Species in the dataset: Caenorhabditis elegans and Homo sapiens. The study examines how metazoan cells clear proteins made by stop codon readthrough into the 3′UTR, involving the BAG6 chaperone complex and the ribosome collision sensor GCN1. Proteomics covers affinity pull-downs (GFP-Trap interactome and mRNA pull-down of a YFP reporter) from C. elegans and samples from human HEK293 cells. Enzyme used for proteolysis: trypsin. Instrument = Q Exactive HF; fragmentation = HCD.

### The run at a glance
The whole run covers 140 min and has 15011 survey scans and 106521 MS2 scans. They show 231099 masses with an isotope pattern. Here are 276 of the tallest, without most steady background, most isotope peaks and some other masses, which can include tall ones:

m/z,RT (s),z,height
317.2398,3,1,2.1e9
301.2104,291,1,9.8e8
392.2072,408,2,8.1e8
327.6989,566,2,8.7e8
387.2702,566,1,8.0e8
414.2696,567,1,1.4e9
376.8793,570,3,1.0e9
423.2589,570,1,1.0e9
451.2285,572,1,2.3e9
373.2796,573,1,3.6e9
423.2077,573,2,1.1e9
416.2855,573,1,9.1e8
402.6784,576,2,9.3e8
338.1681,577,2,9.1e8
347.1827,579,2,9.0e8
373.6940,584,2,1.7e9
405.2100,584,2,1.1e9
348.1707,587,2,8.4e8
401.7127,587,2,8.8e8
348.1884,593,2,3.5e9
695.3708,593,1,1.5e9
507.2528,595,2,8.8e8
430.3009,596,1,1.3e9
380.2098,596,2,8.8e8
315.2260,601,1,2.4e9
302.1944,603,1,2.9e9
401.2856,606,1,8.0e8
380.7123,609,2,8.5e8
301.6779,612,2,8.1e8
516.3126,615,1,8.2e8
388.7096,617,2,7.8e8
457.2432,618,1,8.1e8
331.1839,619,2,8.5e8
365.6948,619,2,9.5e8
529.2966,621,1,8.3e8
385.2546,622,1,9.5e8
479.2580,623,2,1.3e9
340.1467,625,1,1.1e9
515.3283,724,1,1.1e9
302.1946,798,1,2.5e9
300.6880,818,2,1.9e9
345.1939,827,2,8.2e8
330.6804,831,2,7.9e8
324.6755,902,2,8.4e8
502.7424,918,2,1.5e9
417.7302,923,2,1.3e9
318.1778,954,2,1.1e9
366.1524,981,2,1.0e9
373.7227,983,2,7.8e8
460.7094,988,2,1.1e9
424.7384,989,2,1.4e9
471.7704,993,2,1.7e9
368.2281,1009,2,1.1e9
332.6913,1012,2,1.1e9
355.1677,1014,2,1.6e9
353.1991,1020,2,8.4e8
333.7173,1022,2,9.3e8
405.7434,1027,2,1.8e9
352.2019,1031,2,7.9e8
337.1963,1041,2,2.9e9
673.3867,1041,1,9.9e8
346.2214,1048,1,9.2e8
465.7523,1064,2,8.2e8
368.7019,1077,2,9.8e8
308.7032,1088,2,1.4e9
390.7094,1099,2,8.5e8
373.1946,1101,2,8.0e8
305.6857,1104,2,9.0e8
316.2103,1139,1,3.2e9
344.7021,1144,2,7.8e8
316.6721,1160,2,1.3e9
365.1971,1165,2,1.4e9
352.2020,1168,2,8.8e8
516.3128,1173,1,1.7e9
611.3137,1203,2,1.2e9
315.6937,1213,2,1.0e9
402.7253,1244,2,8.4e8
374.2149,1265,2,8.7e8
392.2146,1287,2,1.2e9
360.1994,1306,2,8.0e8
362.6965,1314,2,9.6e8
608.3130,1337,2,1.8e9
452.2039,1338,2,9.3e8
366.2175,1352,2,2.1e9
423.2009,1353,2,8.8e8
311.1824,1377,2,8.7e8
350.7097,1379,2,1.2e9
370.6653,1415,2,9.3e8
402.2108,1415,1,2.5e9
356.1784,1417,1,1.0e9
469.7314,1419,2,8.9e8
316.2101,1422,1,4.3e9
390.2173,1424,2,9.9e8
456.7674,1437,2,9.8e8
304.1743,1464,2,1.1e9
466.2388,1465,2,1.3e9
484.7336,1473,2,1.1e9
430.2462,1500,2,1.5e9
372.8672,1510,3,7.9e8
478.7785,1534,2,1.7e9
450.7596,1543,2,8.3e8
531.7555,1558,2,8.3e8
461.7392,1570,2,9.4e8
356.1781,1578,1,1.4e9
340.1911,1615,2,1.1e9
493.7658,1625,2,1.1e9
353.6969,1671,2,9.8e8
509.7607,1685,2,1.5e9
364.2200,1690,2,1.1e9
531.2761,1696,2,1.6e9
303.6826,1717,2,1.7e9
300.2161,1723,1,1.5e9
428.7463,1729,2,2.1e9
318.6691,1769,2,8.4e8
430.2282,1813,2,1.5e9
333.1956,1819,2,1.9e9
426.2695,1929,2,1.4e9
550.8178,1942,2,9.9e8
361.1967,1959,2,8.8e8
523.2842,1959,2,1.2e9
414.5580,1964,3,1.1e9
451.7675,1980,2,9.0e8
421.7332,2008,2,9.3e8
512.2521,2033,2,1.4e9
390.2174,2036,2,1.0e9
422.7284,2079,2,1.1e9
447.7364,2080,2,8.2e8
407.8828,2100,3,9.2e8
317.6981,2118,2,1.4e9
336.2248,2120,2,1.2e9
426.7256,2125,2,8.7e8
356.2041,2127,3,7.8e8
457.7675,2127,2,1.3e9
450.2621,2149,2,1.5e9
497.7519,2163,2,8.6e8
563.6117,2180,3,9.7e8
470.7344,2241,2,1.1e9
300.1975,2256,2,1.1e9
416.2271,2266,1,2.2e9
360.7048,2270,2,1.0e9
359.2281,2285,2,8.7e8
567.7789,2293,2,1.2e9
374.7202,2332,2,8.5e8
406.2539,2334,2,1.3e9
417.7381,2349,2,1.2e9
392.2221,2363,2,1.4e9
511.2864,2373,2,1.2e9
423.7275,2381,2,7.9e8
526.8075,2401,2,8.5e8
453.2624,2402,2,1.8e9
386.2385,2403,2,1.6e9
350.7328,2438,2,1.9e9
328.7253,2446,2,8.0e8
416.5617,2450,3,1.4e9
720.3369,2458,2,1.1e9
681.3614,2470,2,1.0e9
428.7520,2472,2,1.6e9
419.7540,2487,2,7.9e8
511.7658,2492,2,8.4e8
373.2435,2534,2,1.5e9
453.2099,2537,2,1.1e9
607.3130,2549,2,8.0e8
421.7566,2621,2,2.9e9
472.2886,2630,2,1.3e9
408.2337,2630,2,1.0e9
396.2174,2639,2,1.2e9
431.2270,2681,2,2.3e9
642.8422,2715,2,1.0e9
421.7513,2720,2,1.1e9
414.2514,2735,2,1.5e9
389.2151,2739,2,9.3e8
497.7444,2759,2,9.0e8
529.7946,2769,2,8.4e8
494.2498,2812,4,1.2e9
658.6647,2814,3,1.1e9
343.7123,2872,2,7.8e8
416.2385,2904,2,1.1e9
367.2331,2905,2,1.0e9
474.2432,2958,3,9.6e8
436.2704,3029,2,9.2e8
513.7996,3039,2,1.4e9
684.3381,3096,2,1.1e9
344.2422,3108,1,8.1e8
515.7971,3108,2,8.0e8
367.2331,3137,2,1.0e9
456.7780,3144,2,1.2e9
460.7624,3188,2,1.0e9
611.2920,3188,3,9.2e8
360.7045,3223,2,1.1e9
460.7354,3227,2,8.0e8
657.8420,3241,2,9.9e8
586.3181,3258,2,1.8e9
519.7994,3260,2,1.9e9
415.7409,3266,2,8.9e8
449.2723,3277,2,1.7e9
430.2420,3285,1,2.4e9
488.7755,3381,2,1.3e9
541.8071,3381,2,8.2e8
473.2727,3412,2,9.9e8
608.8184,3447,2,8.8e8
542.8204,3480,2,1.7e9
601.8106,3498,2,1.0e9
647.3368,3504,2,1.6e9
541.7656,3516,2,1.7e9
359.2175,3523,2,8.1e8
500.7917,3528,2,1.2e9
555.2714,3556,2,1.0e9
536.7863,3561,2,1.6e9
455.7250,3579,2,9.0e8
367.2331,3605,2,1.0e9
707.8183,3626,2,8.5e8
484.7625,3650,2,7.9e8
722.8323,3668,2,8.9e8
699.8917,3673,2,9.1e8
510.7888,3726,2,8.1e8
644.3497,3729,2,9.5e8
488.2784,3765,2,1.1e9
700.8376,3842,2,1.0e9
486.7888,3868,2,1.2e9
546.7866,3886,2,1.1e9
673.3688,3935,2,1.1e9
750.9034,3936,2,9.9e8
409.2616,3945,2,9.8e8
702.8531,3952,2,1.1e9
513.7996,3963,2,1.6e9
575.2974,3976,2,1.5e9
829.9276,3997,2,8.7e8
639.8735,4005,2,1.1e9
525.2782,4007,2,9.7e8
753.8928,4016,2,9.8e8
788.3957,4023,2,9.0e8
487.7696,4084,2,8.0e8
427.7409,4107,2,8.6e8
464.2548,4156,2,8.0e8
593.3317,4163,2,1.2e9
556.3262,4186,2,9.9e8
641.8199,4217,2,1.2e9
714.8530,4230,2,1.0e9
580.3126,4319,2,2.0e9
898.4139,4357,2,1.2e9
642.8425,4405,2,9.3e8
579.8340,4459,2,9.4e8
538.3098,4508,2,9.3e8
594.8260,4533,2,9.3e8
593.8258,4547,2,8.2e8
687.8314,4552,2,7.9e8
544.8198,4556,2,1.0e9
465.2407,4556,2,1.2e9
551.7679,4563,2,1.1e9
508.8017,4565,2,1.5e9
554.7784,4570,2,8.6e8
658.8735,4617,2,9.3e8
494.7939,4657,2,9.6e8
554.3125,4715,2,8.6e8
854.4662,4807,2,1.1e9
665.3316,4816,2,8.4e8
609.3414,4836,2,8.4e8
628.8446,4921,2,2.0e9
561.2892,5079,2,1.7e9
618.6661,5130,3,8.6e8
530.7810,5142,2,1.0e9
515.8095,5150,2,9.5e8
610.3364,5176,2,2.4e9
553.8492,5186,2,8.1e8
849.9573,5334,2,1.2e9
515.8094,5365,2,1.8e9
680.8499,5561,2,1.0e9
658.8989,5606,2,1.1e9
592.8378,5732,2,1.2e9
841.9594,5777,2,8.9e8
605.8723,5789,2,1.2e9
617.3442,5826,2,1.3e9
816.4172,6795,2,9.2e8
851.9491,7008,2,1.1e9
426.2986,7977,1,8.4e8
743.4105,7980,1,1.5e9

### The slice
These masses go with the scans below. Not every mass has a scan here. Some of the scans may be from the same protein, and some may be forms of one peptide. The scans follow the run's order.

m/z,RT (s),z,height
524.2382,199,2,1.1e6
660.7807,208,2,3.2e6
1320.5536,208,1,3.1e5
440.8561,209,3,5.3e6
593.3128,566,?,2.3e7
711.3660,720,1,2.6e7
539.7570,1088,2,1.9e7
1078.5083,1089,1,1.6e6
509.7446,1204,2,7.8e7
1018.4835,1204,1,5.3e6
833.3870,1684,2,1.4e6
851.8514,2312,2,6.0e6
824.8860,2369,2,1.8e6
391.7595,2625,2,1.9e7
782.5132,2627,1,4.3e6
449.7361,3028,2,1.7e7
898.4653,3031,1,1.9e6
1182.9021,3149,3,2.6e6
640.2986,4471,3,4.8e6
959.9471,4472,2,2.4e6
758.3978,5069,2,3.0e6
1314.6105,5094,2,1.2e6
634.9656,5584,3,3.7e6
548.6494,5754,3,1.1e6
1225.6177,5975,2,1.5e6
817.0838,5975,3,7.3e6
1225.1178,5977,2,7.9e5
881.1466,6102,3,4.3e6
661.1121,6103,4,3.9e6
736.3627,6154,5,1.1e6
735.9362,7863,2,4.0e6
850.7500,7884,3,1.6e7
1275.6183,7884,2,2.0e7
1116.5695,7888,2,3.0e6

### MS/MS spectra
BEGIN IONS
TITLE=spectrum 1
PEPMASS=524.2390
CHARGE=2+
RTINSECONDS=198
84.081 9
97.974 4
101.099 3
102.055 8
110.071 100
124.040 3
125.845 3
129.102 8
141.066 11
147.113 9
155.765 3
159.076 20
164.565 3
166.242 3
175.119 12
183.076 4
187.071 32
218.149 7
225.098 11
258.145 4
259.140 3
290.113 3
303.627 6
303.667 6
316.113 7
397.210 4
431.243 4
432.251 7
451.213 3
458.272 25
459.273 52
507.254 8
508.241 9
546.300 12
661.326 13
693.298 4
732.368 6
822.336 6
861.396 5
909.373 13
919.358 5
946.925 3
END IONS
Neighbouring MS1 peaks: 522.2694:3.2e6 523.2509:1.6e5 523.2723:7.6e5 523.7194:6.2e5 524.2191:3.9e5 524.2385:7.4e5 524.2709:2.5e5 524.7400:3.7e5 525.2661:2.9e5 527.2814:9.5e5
Peaks accounted for:
147.11 y1
432.25 y3
546.30 y5
661.33 y6
732.37 y7
861.40 y8
187.07 b2
316.11 b3
129.10 y1-18
258.15 y2-18
159.08 a2
84.08 imm. K-17
102.06 imm. E
Putative peptide: GEEADGGREK - 0.99
Protein: Zinc finger CCHC domain-containing protein 3 (ZCCHC3, Q9NUD5, Homo sapiens)

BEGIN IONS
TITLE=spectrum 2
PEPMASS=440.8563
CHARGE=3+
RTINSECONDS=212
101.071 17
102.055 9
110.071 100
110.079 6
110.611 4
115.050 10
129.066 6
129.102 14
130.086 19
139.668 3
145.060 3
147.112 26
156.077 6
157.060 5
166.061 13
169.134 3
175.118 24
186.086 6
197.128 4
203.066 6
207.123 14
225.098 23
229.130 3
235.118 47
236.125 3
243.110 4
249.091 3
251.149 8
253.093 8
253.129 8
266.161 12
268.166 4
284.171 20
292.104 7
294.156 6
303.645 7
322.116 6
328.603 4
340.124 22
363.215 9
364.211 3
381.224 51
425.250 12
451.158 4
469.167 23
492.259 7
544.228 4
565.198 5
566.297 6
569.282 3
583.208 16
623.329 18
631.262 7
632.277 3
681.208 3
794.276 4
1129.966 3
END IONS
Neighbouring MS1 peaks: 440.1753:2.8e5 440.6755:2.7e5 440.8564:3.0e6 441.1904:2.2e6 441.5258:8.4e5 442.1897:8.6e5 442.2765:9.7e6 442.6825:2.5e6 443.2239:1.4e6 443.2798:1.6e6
Peaks accounted for:
147.11 y1
284.17 y2
381.22 y3
566.30 y5
623.33 y6
225.10 b2
340.12 b3
469.17 b4
583.21 b5
129.10 y1-18
130.09 y1-17
266.16 y2-18
363.22 y3-18
492.26 y4-17
322.12 b3-18
451.16 b4-18
565.20 b5-18
681.21 b6-17
115.05 int. GG
186.09 int. GQ
203.07 int. SD
207.12 int. PH-28
235.12 int. PH
243.11 int. GGQ
101.07 imm. Q
102.06 imm. E
110.07 imm. H
Putative peptide: HSDENDGGQPHK - 0.99
Protein: Nuclear cap-binding protein subunit 1 (NCBP1, Q09161, Homo sapiens)

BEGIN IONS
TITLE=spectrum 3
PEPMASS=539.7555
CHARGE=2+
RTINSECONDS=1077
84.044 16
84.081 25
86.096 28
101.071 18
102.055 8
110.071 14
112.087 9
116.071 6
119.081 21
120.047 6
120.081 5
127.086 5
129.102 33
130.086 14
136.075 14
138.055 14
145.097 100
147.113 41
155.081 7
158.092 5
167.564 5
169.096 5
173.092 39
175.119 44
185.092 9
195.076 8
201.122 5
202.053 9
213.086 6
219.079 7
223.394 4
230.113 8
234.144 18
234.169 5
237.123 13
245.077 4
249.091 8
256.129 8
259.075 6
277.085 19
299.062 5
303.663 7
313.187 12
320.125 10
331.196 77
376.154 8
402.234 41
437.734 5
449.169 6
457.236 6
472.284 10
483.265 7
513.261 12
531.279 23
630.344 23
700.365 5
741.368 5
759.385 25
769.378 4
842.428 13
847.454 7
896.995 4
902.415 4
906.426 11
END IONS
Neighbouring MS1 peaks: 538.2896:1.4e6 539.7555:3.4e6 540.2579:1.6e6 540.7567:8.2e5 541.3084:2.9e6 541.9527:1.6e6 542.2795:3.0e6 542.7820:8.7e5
Peaks accounted for:
147.11 y1
234.14 y2
331.20 y3
402.23 y4
531.28 y5
630.34 y6
759.39 y7
906.43 y8
173.09 b2
320.13 b3
449.17 b4
129.10 y1-18
130.09 y1-17
313.19 y3-18
513.26 y5-18
842.43 y8-64
155.08 b2-18
256.13 b3-64
145.10 a2
169.10 int. AP
185.09 int. PS
219.08 int. AM(+15.99)
249.09 int. M(+15.99)E-28
259.08 int. M(+15.99)E-18
277.09 int. M(+15.99)E
376.15 int. M(+15.99)EV
84.04 imm. E-18
84.08 imm. K-17
102.06 imm. E
Putative peptide: TAM(+15.99)EVEAPSK - 0.99
Protein: Uncharacterized protein C11orf98 (C11orf98, E9PRG8, Homo sapiens)

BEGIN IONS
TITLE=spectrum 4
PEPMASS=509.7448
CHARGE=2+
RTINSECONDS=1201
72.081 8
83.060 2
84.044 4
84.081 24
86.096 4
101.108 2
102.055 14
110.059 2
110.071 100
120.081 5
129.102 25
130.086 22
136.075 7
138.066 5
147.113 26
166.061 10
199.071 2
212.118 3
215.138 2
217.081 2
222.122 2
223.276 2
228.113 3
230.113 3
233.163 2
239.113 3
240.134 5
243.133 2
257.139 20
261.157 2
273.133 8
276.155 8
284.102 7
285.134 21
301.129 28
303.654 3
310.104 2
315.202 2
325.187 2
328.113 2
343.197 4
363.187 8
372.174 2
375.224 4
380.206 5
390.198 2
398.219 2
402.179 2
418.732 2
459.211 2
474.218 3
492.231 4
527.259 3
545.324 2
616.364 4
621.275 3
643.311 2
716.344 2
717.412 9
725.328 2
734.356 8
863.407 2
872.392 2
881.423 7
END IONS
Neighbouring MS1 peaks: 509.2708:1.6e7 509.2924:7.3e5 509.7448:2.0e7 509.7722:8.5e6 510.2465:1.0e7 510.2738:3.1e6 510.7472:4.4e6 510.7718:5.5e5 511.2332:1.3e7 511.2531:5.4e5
Peaks accounted for:
147.11 y1
276.16 y2
363.19 y3
492.23 y4
621.28 y5
734.36 y6
881.42 y7
285.13 b2
398.22 b3
527.26 b4
372.17 b6^2
129.10 y1-18
130.09 y1-17
474.22 y4-18
716.34 y6-18
863.41 y7-18
380.21 b3-18
725.33 b6-18
257.14 a2
199.07 int. ES-18
215.14 int. LE-28
217.08 int. ES
233.16 int. FL-28
243.13 int. LE
261.16 int. FL
459.21 int. LEES
84.04 imm. E-18
84.08 imm. K-17
86.10 imm. L/I
101.11 imm. K
102.06 imm. E
110.07 imm. H
120.08 imm. F
Putative peptide: HFLEESEK - 0.99
Protein: Metalloendopeptidase OMA1, mitochondrial (OMA1, Q96E52, Homo sapiens)

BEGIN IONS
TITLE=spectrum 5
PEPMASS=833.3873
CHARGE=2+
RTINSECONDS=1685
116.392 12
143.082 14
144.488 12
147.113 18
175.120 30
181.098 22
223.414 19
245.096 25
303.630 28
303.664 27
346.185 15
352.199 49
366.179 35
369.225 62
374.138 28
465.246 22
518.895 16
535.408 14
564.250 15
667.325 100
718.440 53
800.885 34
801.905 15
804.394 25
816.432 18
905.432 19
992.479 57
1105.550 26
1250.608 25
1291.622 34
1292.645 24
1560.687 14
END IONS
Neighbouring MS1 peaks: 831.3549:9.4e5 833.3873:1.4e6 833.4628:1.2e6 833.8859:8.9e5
Peaks accounted for:
175.12 y1
346.19 y3
667.33 y6
804.39 y7
905.43 y8
992.48 y9
1105.55 y10
1291.62 y11
245.10 b2
374.14 b3
181.10 b2-64
800.89 precursor-64^2
Putative peptide: M(+15.99)PEWLSTHPSHGNR via the M+1 peak - 0.99
Protein: Metalloendopeptidase OMA1, mitochondrial (OMA1, Q96E52, Homo sapiens)

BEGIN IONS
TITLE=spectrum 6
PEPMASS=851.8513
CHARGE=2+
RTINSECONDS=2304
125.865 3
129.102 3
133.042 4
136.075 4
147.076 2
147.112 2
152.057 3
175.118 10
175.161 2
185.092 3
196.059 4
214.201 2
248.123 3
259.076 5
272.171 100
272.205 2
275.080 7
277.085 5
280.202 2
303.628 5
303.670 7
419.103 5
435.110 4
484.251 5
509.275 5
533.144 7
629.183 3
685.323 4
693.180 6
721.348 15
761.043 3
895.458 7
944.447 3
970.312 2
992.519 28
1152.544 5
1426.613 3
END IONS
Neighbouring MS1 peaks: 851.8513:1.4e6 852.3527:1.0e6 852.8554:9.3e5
Peaks accounted for:
175.12 y1
272.17 y2
484.25 y4
685.32 y6
895.46 y8
992.52 y9
1152.54 y10
1426.61 y12
277.09 b2
259.08 b2-18
419.10 b3-18
533.14 b4-18
693.18 b5-18
275.08 int. C(+57.02)N
435.11 int. C(+57.02)NC(+57.02)
133.04 imm. C(cam)
Putative peptide: EM(+15.99)C(+57.02)NC(+57.02)PPLSNPDPR - 0.99
Protein: Metalloendopeptidase OMA1, mitochondrial (OMA1, Q96E52, Homo sapiens)

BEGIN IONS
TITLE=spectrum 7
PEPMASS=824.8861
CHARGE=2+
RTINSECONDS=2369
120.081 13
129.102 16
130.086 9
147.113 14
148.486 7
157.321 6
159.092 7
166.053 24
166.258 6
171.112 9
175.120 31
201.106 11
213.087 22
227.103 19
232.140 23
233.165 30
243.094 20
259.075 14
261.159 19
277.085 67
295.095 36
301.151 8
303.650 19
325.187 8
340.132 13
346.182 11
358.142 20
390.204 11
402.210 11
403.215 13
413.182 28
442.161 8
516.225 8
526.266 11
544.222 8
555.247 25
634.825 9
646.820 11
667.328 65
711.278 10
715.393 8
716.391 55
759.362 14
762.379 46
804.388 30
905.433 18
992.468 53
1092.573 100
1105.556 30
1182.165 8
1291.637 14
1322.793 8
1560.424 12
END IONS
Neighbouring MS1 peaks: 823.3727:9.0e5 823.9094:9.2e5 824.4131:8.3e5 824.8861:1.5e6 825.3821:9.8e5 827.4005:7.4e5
Peaks accounted for:
175.12 y1
346.18 y3
667.33 y6
804.39 y7
905.43 y8
992.47 y9
1105.56 y10
1291.64 y11
759.36 y13^2
358.14 b3
544.22 b4
340.13 b3-18
201.11 a2
516.23 a4
413.18 int. PEW
526.27 int. PEWL
159.09 imm. W
Putative peptide: MPEWLSTHPSHGNR - 0.99
Protein: Metalloendopeptidase OMA1, mitochondrial (OMA1, Q96E52, Homo sapiens)

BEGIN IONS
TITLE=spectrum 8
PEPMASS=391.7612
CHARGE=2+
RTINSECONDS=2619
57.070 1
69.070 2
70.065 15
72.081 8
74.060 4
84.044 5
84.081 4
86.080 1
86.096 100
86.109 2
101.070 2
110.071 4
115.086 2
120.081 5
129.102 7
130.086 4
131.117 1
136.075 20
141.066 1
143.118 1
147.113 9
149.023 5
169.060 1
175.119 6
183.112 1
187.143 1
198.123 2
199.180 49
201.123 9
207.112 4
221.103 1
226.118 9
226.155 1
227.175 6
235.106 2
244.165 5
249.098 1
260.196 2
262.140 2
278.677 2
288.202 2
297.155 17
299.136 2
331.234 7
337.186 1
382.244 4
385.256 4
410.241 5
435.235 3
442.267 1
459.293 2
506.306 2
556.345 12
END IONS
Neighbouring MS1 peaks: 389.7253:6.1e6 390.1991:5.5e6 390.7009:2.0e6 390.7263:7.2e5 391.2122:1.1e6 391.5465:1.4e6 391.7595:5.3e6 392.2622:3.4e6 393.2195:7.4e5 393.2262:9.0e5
Peaks accounted for:
147.11 y1
260.20 y2
331.23 y3
459.29 y4
556.35 y5
278.68 y5^2
227.18 b2
129.10 y1-18
130.09 y1-17
442.27 y4-17
199.18 a2
198.12 int. PQ-28
226.12 int. PQ
297.16 int. PQA
410.24 int. IPQA
70.07 imm. P
84.04 imm. Q-17
84.08 imm. K-17
86.10 imm. L/I
101.07 imm. Q
Putative peptide: LIPQALK - 0.95
Protein: Metalloendopeptidase OMA1, mitochondrial (OMA1, Q96E52, Homo sapiens)

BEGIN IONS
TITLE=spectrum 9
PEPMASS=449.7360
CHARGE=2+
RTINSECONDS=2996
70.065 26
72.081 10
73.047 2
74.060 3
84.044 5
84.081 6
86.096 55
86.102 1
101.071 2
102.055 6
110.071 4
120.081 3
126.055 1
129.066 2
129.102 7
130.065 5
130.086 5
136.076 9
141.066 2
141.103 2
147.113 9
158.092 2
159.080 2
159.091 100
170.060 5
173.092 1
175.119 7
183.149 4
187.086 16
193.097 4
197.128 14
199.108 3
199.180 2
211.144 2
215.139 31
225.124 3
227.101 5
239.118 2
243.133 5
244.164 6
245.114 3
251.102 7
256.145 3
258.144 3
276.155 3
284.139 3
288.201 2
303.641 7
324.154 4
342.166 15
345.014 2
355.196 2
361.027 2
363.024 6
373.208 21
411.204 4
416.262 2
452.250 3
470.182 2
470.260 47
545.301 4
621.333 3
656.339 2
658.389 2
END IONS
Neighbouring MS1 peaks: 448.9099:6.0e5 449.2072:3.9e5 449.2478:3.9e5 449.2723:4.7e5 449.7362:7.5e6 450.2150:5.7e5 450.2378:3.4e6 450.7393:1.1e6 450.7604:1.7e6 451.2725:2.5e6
Peaks accounted for:
147.11 y1
276.16 y2
373.21 y3
470.26 y4
656.34 y5
243.13 b2
129.10 y1-18
130.09 y1-17
258.14 y2-18
355.20 y3-18
452.25 y4-18
225.12 b2-18
411.20 b3-18
102.06 a1
215.14 a2
199.11 int. PE-28
227.10 int. PE
256.15 int. WP-28
284.14 int. WP
324.15 int. PPE
70.07 imm. P
84.04 imm. E-18
84.08 imm. K-17
86.10 imm. L/I
159.09 imm. W
Putative peptide: ELWPPEK - 0.99
Protein: Protein PET100 homolog, mitochondrial (PET100, P0DJ07, Homo sapiens)

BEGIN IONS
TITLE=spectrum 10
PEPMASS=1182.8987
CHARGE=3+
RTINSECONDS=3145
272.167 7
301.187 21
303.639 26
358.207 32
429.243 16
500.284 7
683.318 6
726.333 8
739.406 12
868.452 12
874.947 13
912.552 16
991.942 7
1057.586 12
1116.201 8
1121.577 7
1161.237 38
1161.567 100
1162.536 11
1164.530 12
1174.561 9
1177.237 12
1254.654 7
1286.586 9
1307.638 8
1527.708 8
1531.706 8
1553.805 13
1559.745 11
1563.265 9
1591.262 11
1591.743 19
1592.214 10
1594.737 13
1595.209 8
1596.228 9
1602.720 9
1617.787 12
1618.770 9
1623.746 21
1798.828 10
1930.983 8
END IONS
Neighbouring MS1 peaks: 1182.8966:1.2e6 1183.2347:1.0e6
Peaks accounted for:
301.19 y3
358.21 y4
429.24 y5
500.28 y6
739.41 y9
868.45 y10
874.95 y18^2
1594.74 b33^2
1618.77 b18-64
1161.24 precursor-64^3
1161.57 precursor-64^3 M+1
Putative peptide: AEAAAAAM(+15.99)ATPARPGEAEDAAERPLQDEPAAAAGPGK via the M+1 peak - 0.30
Protein: Zinc finger CCHC domain-containing protein 3 (ZCCHC3, Q9NUD5, Homo sapiens), if the peptide is right

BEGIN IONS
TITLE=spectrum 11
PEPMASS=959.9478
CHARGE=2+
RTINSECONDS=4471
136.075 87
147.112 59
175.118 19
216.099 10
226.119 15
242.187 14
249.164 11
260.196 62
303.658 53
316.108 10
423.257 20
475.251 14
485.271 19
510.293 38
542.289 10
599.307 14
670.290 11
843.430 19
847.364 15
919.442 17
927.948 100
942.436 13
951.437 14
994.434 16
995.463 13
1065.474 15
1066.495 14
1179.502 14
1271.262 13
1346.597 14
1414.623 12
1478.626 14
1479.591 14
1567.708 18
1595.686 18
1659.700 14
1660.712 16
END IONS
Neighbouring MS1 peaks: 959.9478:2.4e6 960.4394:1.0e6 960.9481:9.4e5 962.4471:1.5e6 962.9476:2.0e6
Peaks accounted for:
147.11 y1
260.20 y2
423.26 y3
510.29 y4
316.11 b3
847.36 b7
994.43 b8
1065.47 b9
1179.50 b10
1659.70 b14
242.19 y2-18
1478.63 b13-18
1479.59 b13-17
927.95 precursor-64^2
951.44 precursor-17^2
216.10 int. NT
136.08 imm. Y
1660.71 b14 M+1
Putative peptide: DAEM(+15.99)DRIFANTESYLK - 0.99
Protein: Nuclear cap-binding protein subunit 1 (NCBP1, Q09161, Homo sapiens)

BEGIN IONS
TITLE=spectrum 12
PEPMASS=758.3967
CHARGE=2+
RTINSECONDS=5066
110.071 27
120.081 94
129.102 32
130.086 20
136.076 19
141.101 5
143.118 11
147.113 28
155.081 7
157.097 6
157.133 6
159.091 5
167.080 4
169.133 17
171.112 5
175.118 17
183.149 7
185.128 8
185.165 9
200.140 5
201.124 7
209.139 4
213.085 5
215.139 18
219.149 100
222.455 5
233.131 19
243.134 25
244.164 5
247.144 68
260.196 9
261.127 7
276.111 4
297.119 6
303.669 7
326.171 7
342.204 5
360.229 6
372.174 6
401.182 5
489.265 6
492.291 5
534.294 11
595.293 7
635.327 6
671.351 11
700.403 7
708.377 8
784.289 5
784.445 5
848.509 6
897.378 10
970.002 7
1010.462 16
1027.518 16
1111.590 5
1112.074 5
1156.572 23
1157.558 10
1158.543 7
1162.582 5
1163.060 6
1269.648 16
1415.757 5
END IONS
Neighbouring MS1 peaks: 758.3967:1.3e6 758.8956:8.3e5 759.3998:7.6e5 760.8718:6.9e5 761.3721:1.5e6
Peaks accounted for: no assignments
Putative peptide: no reliable match

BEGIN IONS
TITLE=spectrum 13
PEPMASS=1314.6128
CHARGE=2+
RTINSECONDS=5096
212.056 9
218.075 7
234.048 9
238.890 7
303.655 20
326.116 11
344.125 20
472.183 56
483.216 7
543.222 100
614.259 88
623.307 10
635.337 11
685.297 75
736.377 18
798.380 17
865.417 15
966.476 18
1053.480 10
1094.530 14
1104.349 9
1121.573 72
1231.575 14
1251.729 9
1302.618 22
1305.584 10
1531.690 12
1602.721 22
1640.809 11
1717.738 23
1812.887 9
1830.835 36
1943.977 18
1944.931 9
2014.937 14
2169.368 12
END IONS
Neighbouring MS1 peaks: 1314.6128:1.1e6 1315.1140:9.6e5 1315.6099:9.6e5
Peaks accounted for:
635.34 y6
736.38 y7
865.42 y8
966.48 y9
1094.53 y10
1231.58 y11
1302.62 y12
1531.69 y14
1602.72 y15
1717.74 y16
1830.84 y17
2014.94 y19
344.13 b3
472.18 b4
543.22 b5
614.26 b6
685.30 b7
798.38 b8
326.12 b3-18
1305.58 precursor-18^2
Putative peptide: C(+39.99)SLQAAAILDANDAHQTETSSSQVK - 0.70
Protein: Signal recognition particle subunit SRP68 (SRP68, Q9UHB9, Homo sapiens), if the peptide is right

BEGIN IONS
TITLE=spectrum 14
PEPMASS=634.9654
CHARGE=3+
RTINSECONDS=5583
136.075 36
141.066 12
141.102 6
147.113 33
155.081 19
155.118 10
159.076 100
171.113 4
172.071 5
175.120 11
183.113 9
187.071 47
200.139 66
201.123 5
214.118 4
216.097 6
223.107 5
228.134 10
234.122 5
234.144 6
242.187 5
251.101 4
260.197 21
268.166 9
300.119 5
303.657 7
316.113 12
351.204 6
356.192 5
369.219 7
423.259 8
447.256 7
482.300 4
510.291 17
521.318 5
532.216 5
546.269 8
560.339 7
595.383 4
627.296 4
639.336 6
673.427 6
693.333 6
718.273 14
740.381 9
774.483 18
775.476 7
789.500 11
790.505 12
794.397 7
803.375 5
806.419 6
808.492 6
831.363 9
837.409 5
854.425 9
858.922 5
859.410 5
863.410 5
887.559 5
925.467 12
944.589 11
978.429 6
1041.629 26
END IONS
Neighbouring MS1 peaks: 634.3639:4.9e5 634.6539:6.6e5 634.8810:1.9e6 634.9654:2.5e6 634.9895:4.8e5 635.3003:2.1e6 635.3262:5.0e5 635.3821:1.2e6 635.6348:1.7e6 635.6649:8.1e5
Compared with scan 11, the neutral mass is about 16.01 Da lighter. Recurring here: that scan's b3, y1, y2, y3 and y4. Shifted by that mass: that scan's b7 to 831.36, b8 to 978.43.
Peaks accounted for:
147.11 y1
260.20 y2
423.26 y3
510.29 y4
639.34 y5
740.38 y6
854.43 y7
925.47 y8
794.40 y13^2
858.92 y14^2
187.07 b2
316.11 b3
718.27 b6
831.36 b7
978.43 b8
242.19 y2-18
837.41 y7-17
159.08 a2
803.38 a7
216.10 int. NT
223.11 int. SY-28
251.10 int. SY
532.22 int. EMDR
136.08 imm. Y
Putative peptide: DAEMDRIFANTESYLK - 0.99
Protein: Nuclear cap-binding protein subunit 1 (NCBP1, Q09161, Homo sapiens)
Apparently also in the isolation window: NIPGITLLNVSK, 2+, precursor 634.88. Ions: b2 228.13, y2 234.14, y4 447.26, y5 560.34, y6 673.43, y8 887.56, y10 1041.63

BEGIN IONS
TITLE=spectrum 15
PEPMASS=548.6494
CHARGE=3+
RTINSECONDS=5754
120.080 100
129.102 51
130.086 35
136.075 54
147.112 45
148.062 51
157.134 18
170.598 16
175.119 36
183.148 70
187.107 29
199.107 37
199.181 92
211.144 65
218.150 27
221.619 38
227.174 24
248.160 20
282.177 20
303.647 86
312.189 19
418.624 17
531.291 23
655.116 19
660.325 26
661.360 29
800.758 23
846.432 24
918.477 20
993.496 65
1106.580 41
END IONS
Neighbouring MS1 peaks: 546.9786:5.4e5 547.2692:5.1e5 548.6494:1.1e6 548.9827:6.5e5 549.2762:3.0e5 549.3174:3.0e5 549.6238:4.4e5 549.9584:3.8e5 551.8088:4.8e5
Peaks accounted for:
175.12 y1
531.29 y4
660.33 y5
846.43 y6
993.50 y7
1106.58 y8
227.17 b2
199.18 a2
312.19 int. LTP
120.08 imm. F
Putative peptide: ILTPIIFK(+58.01)EENLR - 0.75
Protein: Small ribosomal subunit protein mS22 (MRPS22, P82650, Homo sapiens), if the peptide is right

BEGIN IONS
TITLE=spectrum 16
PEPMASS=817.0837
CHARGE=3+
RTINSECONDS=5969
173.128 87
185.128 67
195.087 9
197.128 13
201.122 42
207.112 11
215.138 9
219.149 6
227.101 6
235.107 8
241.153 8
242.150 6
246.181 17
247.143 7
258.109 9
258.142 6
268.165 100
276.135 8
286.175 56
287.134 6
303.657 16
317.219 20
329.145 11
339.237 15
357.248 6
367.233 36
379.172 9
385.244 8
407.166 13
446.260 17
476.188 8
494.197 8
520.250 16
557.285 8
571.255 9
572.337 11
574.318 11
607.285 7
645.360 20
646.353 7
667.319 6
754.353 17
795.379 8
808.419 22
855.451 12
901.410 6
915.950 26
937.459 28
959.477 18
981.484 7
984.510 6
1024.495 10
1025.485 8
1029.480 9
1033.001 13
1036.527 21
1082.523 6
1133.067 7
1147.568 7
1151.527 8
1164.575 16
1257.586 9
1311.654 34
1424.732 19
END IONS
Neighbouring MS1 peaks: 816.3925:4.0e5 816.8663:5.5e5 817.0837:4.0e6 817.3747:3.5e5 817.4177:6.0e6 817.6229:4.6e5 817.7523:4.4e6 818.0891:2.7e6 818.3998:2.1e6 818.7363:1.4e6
Peaks accounted for:
246.18 y2
317.22 y3
446.26 y4
574.32 y5
645.36 y6
808.42 y7
937.46 y8
1036.53 y9
1164.58 y10
1311.65 y11
1424.73 y12
915.95 y16^2
959.48 y17^2
1033.00 y18^2
1082.52 y19^2
1133.07 y20^2
185.13 b2
286.18 b3
385.24 b4
557.29 y5-17
1147.57 y10-17
1024.50 y18-17^2
268.17 b3-18
367.23 b4-18
357.25 a4
173.13 int. TV-28
195.09 int. GH
197.13 int. IT-18
201.12 int. TV
207.11 int. FS-28
215.14 int. IT
219.15 int. VF-28
235.11 int. FS
247.14 int. VF
258.11 int. QE
276.14 int. FQ
329.15 int. AQE
407.17 int. PDGH
520.25 int. PDGHL
667.32 int. PDGHLF
Putative peptide: AITVFSPDGHLFQVEYAQEAVK - 0.99
Protein: Proteasome subunit alpha type-7 (PSMA7, O14818, Homo sapiens) (or a close relative)

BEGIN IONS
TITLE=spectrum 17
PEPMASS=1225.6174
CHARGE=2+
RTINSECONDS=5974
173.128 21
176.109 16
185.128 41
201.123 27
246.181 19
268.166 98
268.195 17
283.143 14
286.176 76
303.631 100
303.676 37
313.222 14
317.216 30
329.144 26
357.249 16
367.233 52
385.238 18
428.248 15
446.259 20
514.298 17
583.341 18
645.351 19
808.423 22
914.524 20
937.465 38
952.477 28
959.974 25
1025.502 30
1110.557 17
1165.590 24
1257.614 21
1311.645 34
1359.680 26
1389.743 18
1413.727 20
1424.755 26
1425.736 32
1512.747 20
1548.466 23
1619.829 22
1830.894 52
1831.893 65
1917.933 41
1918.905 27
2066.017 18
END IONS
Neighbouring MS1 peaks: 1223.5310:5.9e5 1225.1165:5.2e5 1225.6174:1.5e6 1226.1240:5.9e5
Peaks accounted for:
246.18 y2
317.22 y3
446.26 y4
645.35 y6
808.42 y7
937.47 y8
1311.65 y11
1424.76 y12
1830.89 y16
1917.93 y17
185.13 b2
286.18 b3
385.24 b4
1025.50 b10
1413.73 b13
428.25 y4-18
268.17 b3-18
367.23 b4-18
514.30 b5-18
357.25 a4
173.13 int. TV-28
201.12 int. TV
329.14 int. AQE
1831.89 y16 M+1
Putative peptide: AITVFSPDGHLFQVEYAQEAVK via the M+1 peak - 0.80; or AITVFSPDGHLFQ(+0.98)VEYAQEAVK - 0.10
Either deamidation, or the instrument picked a heavier isotope.
Protein: Proteasome subunit alpha type-7 (PSMA7, O14818, Homo sapiens) (or a close relative)

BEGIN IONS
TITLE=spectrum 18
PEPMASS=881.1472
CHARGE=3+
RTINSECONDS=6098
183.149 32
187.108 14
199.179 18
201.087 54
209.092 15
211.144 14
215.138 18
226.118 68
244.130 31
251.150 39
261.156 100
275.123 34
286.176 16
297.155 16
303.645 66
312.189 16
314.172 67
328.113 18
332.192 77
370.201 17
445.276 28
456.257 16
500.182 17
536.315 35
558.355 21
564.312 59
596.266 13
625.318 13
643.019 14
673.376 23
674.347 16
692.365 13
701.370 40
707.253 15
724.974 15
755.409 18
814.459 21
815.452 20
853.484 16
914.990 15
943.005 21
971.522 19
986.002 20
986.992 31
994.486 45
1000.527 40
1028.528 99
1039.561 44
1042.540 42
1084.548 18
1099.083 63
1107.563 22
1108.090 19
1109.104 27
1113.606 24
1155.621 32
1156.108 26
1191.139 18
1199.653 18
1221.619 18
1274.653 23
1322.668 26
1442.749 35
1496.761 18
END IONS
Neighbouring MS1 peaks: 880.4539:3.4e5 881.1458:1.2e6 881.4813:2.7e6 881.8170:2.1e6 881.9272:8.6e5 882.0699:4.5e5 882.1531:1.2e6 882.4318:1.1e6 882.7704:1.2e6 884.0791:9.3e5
Peaks accounted for:
261.16 y2
332.19 y3
445.28 y4
558.36 y5
536.32 y9^2
1199.65 y10
1039.56 y18^2
1108.09 y19^2
201.09 b2
314.17 b3
564.31 b5
701.37 b6
814.46 b7
1000.53 b9
1113.61 b10
1442.75 b13
986.00 b17^2
1042.54 b18^2
1099.08 b19^2
1155.62 b20^2
1191.14 b21^2
244.13 y2-17
1156.11 y20-17^2
286.18 a3
673.38 a6
215.14 int. LT
251.15 int. IH
275.12 int. HH
Putative peptide: AEIIHHLADLLTDQRDEILLANK - 0.99
Protein: Delta-1-pyrroline-5-carboxylate synthase (ALDH18A1, P54886, Homo sapiens)

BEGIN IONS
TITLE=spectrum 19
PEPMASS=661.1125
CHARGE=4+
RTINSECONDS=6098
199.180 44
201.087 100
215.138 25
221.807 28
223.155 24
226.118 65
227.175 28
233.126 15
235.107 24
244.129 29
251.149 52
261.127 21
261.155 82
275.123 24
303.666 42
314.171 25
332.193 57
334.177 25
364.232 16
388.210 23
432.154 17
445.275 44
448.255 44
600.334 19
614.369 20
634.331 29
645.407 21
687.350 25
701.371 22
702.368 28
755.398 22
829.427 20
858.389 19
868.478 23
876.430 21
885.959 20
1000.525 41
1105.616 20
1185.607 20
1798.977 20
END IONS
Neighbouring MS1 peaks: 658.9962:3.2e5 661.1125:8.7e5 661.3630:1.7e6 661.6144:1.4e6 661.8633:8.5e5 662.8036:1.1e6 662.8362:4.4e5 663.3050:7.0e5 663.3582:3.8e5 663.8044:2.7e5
The same neutral mass as scan 18, in a different charge state and at about the same time. Shared peaks include scan 18's b2, b3, b6, b9, y2, y3 and y4.
Peaks accounted for:
261.16 y2
332.19 y3
445.28 y4
600.33 y10^2
201.09 b2
314.17 b3
701.37 b6
1000.53 b9
334.18 b9^3
244.13 y2-17
364.23 int. IIH
388.21 int. IHH
Putative peptide: AEIIHHLADLLTDQRDEILLANK - 0.90
Protein: Delta-1-pyrroline-5-carboxylate synthase (ALDH18A1, P54886, Homo sapiens)

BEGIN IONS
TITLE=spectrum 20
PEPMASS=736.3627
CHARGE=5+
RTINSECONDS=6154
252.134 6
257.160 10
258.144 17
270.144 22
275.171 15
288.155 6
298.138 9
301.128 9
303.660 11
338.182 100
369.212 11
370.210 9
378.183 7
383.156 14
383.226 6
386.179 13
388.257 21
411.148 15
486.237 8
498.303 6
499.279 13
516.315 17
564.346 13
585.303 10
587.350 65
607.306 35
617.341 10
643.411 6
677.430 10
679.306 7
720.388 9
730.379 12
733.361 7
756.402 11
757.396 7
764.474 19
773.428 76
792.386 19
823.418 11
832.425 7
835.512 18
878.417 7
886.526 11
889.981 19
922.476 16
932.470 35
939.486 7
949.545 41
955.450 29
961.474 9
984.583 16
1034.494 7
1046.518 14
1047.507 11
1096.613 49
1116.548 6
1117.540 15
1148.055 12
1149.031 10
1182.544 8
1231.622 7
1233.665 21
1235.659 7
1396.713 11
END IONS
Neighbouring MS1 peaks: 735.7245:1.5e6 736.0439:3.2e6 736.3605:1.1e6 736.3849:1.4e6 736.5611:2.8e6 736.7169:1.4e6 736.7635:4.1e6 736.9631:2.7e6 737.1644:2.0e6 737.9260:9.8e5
Peaks accounted for:
275.17 y2
388.26 y3
516.32 y4
587.35 y5
773.43 y6
886.53 y7
338.18 b3
823.42 b7
922.48 b8
257.16 y2-18
258.14 y2-17
498.30 y4-18
499.28 y4-17
756.40 y6-17
1047.51 b18-18^2
370.21 int. QIQ
486.24 int. PM(+15.99)LQ
585.30 int. PM(+15.99)LQV
Putative peptide: THVPM(+15.99)LQVWTADKPHPQEEYLDC(+57.02)LWAQIQK - 0.90
Protein: Nuclear cap-binding protein subunit 1 (NCBP1, Q09161, Homo sapiens)

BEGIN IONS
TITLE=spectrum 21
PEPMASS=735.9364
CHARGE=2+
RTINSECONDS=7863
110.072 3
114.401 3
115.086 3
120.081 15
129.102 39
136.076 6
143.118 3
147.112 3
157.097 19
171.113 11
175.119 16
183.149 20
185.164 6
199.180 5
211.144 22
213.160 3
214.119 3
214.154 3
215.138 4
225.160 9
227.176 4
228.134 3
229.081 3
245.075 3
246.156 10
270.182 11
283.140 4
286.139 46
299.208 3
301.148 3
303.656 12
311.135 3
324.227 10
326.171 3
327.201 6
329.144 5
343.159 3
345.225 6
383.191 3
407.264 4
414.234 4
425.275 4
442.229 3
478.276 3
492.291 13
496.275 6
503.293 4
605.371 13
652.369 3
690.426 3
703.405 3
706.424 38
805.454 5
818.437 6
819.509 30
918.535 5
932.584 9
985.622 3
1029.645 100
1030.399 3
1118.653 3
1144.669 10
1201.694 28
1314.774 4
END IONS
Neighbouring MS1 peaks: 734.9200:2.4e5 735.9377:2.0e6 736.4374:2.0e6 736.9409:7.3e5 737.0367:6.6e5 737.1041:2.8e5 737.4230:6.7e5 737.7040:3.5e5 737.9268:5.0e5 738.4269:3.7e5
Peaks accounted for:
175.12 y1
246.16 y2
345.23 y3
492.29 y4
605.37 y5
706.42 y6
819.51 y7
932.58 y8
1029.65 y9
1144.67 y10
1201.69 y11
1314.77 y12
157.10 b2
270.18 b3
327.20 b4
442.23 b5
652.37 b7
129.10 a2
299.21 a4
414.23 a5
143.12 int. IG-28
171.11 int. IG
183.15 int. PL-28
185.16 int. VI-28
199.18 int. LL-28
211.14 int. PL
213.16 int. VI
215.14 int. LT
227.18 int. LL
286.14 int. IGD
324.23 int. PLL
326.17 int. DPL
383.19 int. IGDP
425.28 int. PLLT
120.08 imm. F
Putative peptide: GVIGDPLLTLFVAR - 0.99
Protein: U11/U12 small nuclear ribonucleoprotein 35 kDa protein (SNRNP35, Q16560, Homo sapiens)

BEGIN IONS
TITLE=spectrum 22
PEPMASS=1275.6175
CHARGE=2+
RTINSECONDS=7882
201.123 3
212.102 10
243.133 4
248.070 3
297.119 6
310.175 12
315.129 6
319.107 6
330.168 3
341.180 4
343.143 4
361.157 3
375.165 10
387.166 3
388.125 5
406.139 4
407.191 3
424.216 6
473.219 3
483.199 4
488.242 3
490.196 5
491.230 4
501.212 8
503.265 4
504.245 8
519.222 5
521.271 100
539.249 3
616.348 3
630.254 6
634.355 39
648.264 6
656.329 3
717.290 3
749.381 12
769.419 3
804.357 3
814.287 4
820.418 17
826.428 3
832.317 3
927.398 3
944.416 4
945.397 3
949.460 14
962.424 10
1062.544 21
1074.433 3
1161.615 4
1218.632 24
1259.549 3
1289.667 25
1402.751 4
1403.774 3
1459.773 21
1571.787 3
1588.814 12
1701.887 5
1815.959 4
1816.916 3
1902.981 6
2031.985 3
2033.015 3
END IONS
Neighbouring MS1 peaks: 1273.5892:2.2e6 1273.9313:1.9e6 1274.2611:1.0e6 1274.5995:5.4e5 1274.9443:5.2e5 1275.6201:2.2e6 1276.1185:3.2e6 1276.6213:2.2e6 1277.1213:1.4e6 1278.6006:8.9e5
Peaks accounted for:
310.18 y2
424.22 y3
521.27 y4
634.36 y5
749.38 y6
820.42 y7
949.46 y8
1062.54 y9
1161.62 y10
1218.63 y11
1289.67 y12
1402.75 y13
1459.77 y14
1588.81 y15
1701.89 y16
1815.96 y17
1902.98 y18
319.11 b3
406.14 b4
519.22 b5
648.26 b6
962.42 b9
407.19 y3-17
504.25 y4-17
1571.79 y15-17
388.13 b4-18
501.21 b5-18
630.25 b6-18
717.29 b7-18
832.32 b8-17
944.42 b9-18
945.40 b9-17
1074.43 b10-17
491.23 a5
201.12 int. SL
212.10 int. PN
243.13 int. LE
248.07 int. C(+57.02)S
330.17 int. SLE
375.17 int. PNY
490.20 int. C(+57.02)SLE
Putative peptide: SAC(+57.02)SLESNLEGLAGVLEADLPNYK - 0.99
Protein: Nuclear cap-binding protein subunit 1 (NCBP1, Q09161, Homo sapiens)

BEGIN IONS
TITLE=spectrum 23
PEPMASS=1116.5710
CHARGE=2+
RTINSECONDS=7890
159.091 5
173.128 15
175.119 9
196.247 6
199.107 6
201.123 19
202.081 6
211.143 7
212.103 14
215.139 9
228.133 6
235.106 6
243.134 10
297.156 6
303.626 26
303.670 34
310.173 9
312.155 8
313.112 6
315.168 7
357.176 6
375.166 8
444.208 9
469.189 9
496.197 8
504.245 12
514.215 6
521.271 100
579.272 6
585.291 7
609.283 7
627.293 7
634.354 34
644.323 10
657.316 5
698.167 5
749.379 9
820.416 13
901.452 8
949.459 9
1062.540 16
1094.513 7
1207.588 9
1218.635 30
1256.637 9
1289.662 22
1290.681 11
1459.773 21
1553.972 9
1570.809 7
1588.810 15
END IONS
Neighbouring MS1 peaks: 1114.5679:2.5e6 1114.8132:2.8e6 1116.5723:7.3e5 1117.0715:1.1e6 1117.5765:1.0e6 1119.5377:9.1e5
Compared with scan 22, the neutral mass is about 318.09 Da lighter. Recurring here: that scan's y6, y7, y8, y9, y11, y12, y14 and y15. Shifted by that mass: that scan's b5 to 201.12 (b2 here), b9 to 644.32 (b6 here).
Peaks accounted for:
310.17 y2
521.27 y4
634.35 y5
749.38 y6
820.42 y7
949.46 y8
1062.54 y9
1218.64 y11
1289.66 y12
1459.77 y14
1588.81 y15
201.12 b2
644.32 b6
504.25 y4-17
1570.81 y15-18
312.16 b3-18
514.22 b5-17
627.29 b6-17
173.13 a2
202.08 int. SN
211.14 int. LP
212.10 int. PN
215.14 int. LE-28
228.13 int. NL
243.13 int. LE
357.18 int. NLE
375.17 int. PNY
444.21 int. LESN
Putative peptide: SLESNLEGLAGVLEADLPNYK - 0.99
Protein: Nuclear cap-binding protein subunit 1 (NCBP1, Q09161, Homo sapiens)

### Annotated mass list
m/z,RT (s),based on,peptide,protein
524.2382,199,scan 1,GEEADGGREK,ZCCHC3
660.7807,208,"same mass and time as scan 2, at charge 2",HSDENDGGQPHK,NCBP1
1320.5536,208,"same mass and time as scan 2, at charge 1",HSDENDGGQPHK,NCBP1
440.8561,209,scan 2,HSDENDGGQPHK,NCBP1
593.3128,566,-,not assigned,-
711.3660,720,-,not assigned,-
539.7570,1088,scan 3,TAM(+15.99)EVEAPSK,C11orf98
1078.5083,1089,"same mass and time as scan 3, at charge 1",TAM(+15.99)EVEAPSK,C11orf98
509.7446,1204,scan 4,HFLEESEK,OMA1
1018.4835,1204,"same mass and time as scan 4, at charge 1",HFLEESEK,OMA1
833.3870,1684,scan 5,M(+15.99)PEWLSTHPSHGNR via the M+1 peak,OMA1
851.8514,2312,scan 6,EM(+15.99)C(+57.02)NC(+57.02)PPLSNPDPR,OMA1
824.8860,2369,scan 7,MPEWLSTHPSHGNR,OMA1
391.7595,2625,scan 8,LIPQALK,OMA1
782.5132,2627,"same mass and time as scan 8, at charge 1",LIPQALK,OMA1
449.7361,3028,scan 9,ELWPPEK,PET100
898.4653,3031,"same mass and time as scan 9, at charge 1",ELWPPEK,PET100
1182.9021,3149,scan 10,AEAAAAAM(+15.99)ATPARPGEAEDAAERPLQDEPAAAAGPGK via the M+1 peak (only a guess),"ZCCHC3, if the peptide is right"
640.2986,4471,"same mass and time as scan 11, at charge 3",DAEM(+15.99)DRIFANTESYLK,NCBP1
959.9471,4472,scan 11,DAEM(+15.99)DRIFANTESYLK,NCBP1
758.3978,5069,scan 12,not assigned,-
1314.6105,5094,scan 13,C(+39.99)SLQAAAILDANDAHQTETSSSQVK (uncertain),"SRP68, if the peptide is right"
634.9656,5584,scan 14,DAEMDRIFANTESYLK,NCBP1
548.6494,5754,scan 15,ILTPIIFK(+58.01)EENLR (uncertain),"MRPS22, if the peptide is right"
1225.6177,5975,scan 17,AITVFSPDGHLFQVEYAQEAVK via the M+1 peak (uncertain),PSMA7 (or a close relative)
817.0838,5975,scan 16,AITVFSPDGHLFQVEYAQEAVK,PSMA7 (or a close relative)
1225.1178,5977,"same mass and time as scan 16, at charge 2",AITVFSPDGHLFQVEYAQEAVK,PSMA7 (or a close relative)
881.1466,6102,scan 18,AEIIHHLADLLTDQRDEILLANK,ALDH18A1
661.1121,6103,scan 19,AEIIHHLADLLTDQRDEILLANK,ALDH18A1
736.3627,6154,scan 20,THVPM(+15.99)LQVWTADKPHPQEEYLDC(+57.02)LWAQIQK,NCBP1
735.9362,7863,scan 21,GVIGDPLLTLFVAR,SNRNP35
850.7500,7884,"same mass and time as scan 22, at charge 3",SAC(+57.02)SLESNLEGLAGVLEADLPNYK,NCBP1
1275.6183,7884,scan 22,SAC(+57.02)SLESNLEGLAGVLEADLPNYK,NCBP1
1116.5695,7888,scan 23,SLESNLEGLAGVLEADLPNYK,NCBP1

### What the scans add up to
- Scans 2, 11, 14, 20, 22 and 23: 5 peptides of Nuclear cap-binding protein subunit 1 (NCBP1, Q09161, Homo sapiens). These scans cover residues 6-17, 42-65, 189-204 and 209-238 of its 790 residues.
- Scans 4, 5, 6, 7 and 8: 4 peptides of Metalloendopeptidase OMA1, mitochondrial (OMA1, Q96E52, Homo sapiens). These scans cover residues 432-445, 452-458, 461-474 and 483-490 of its 524 residues.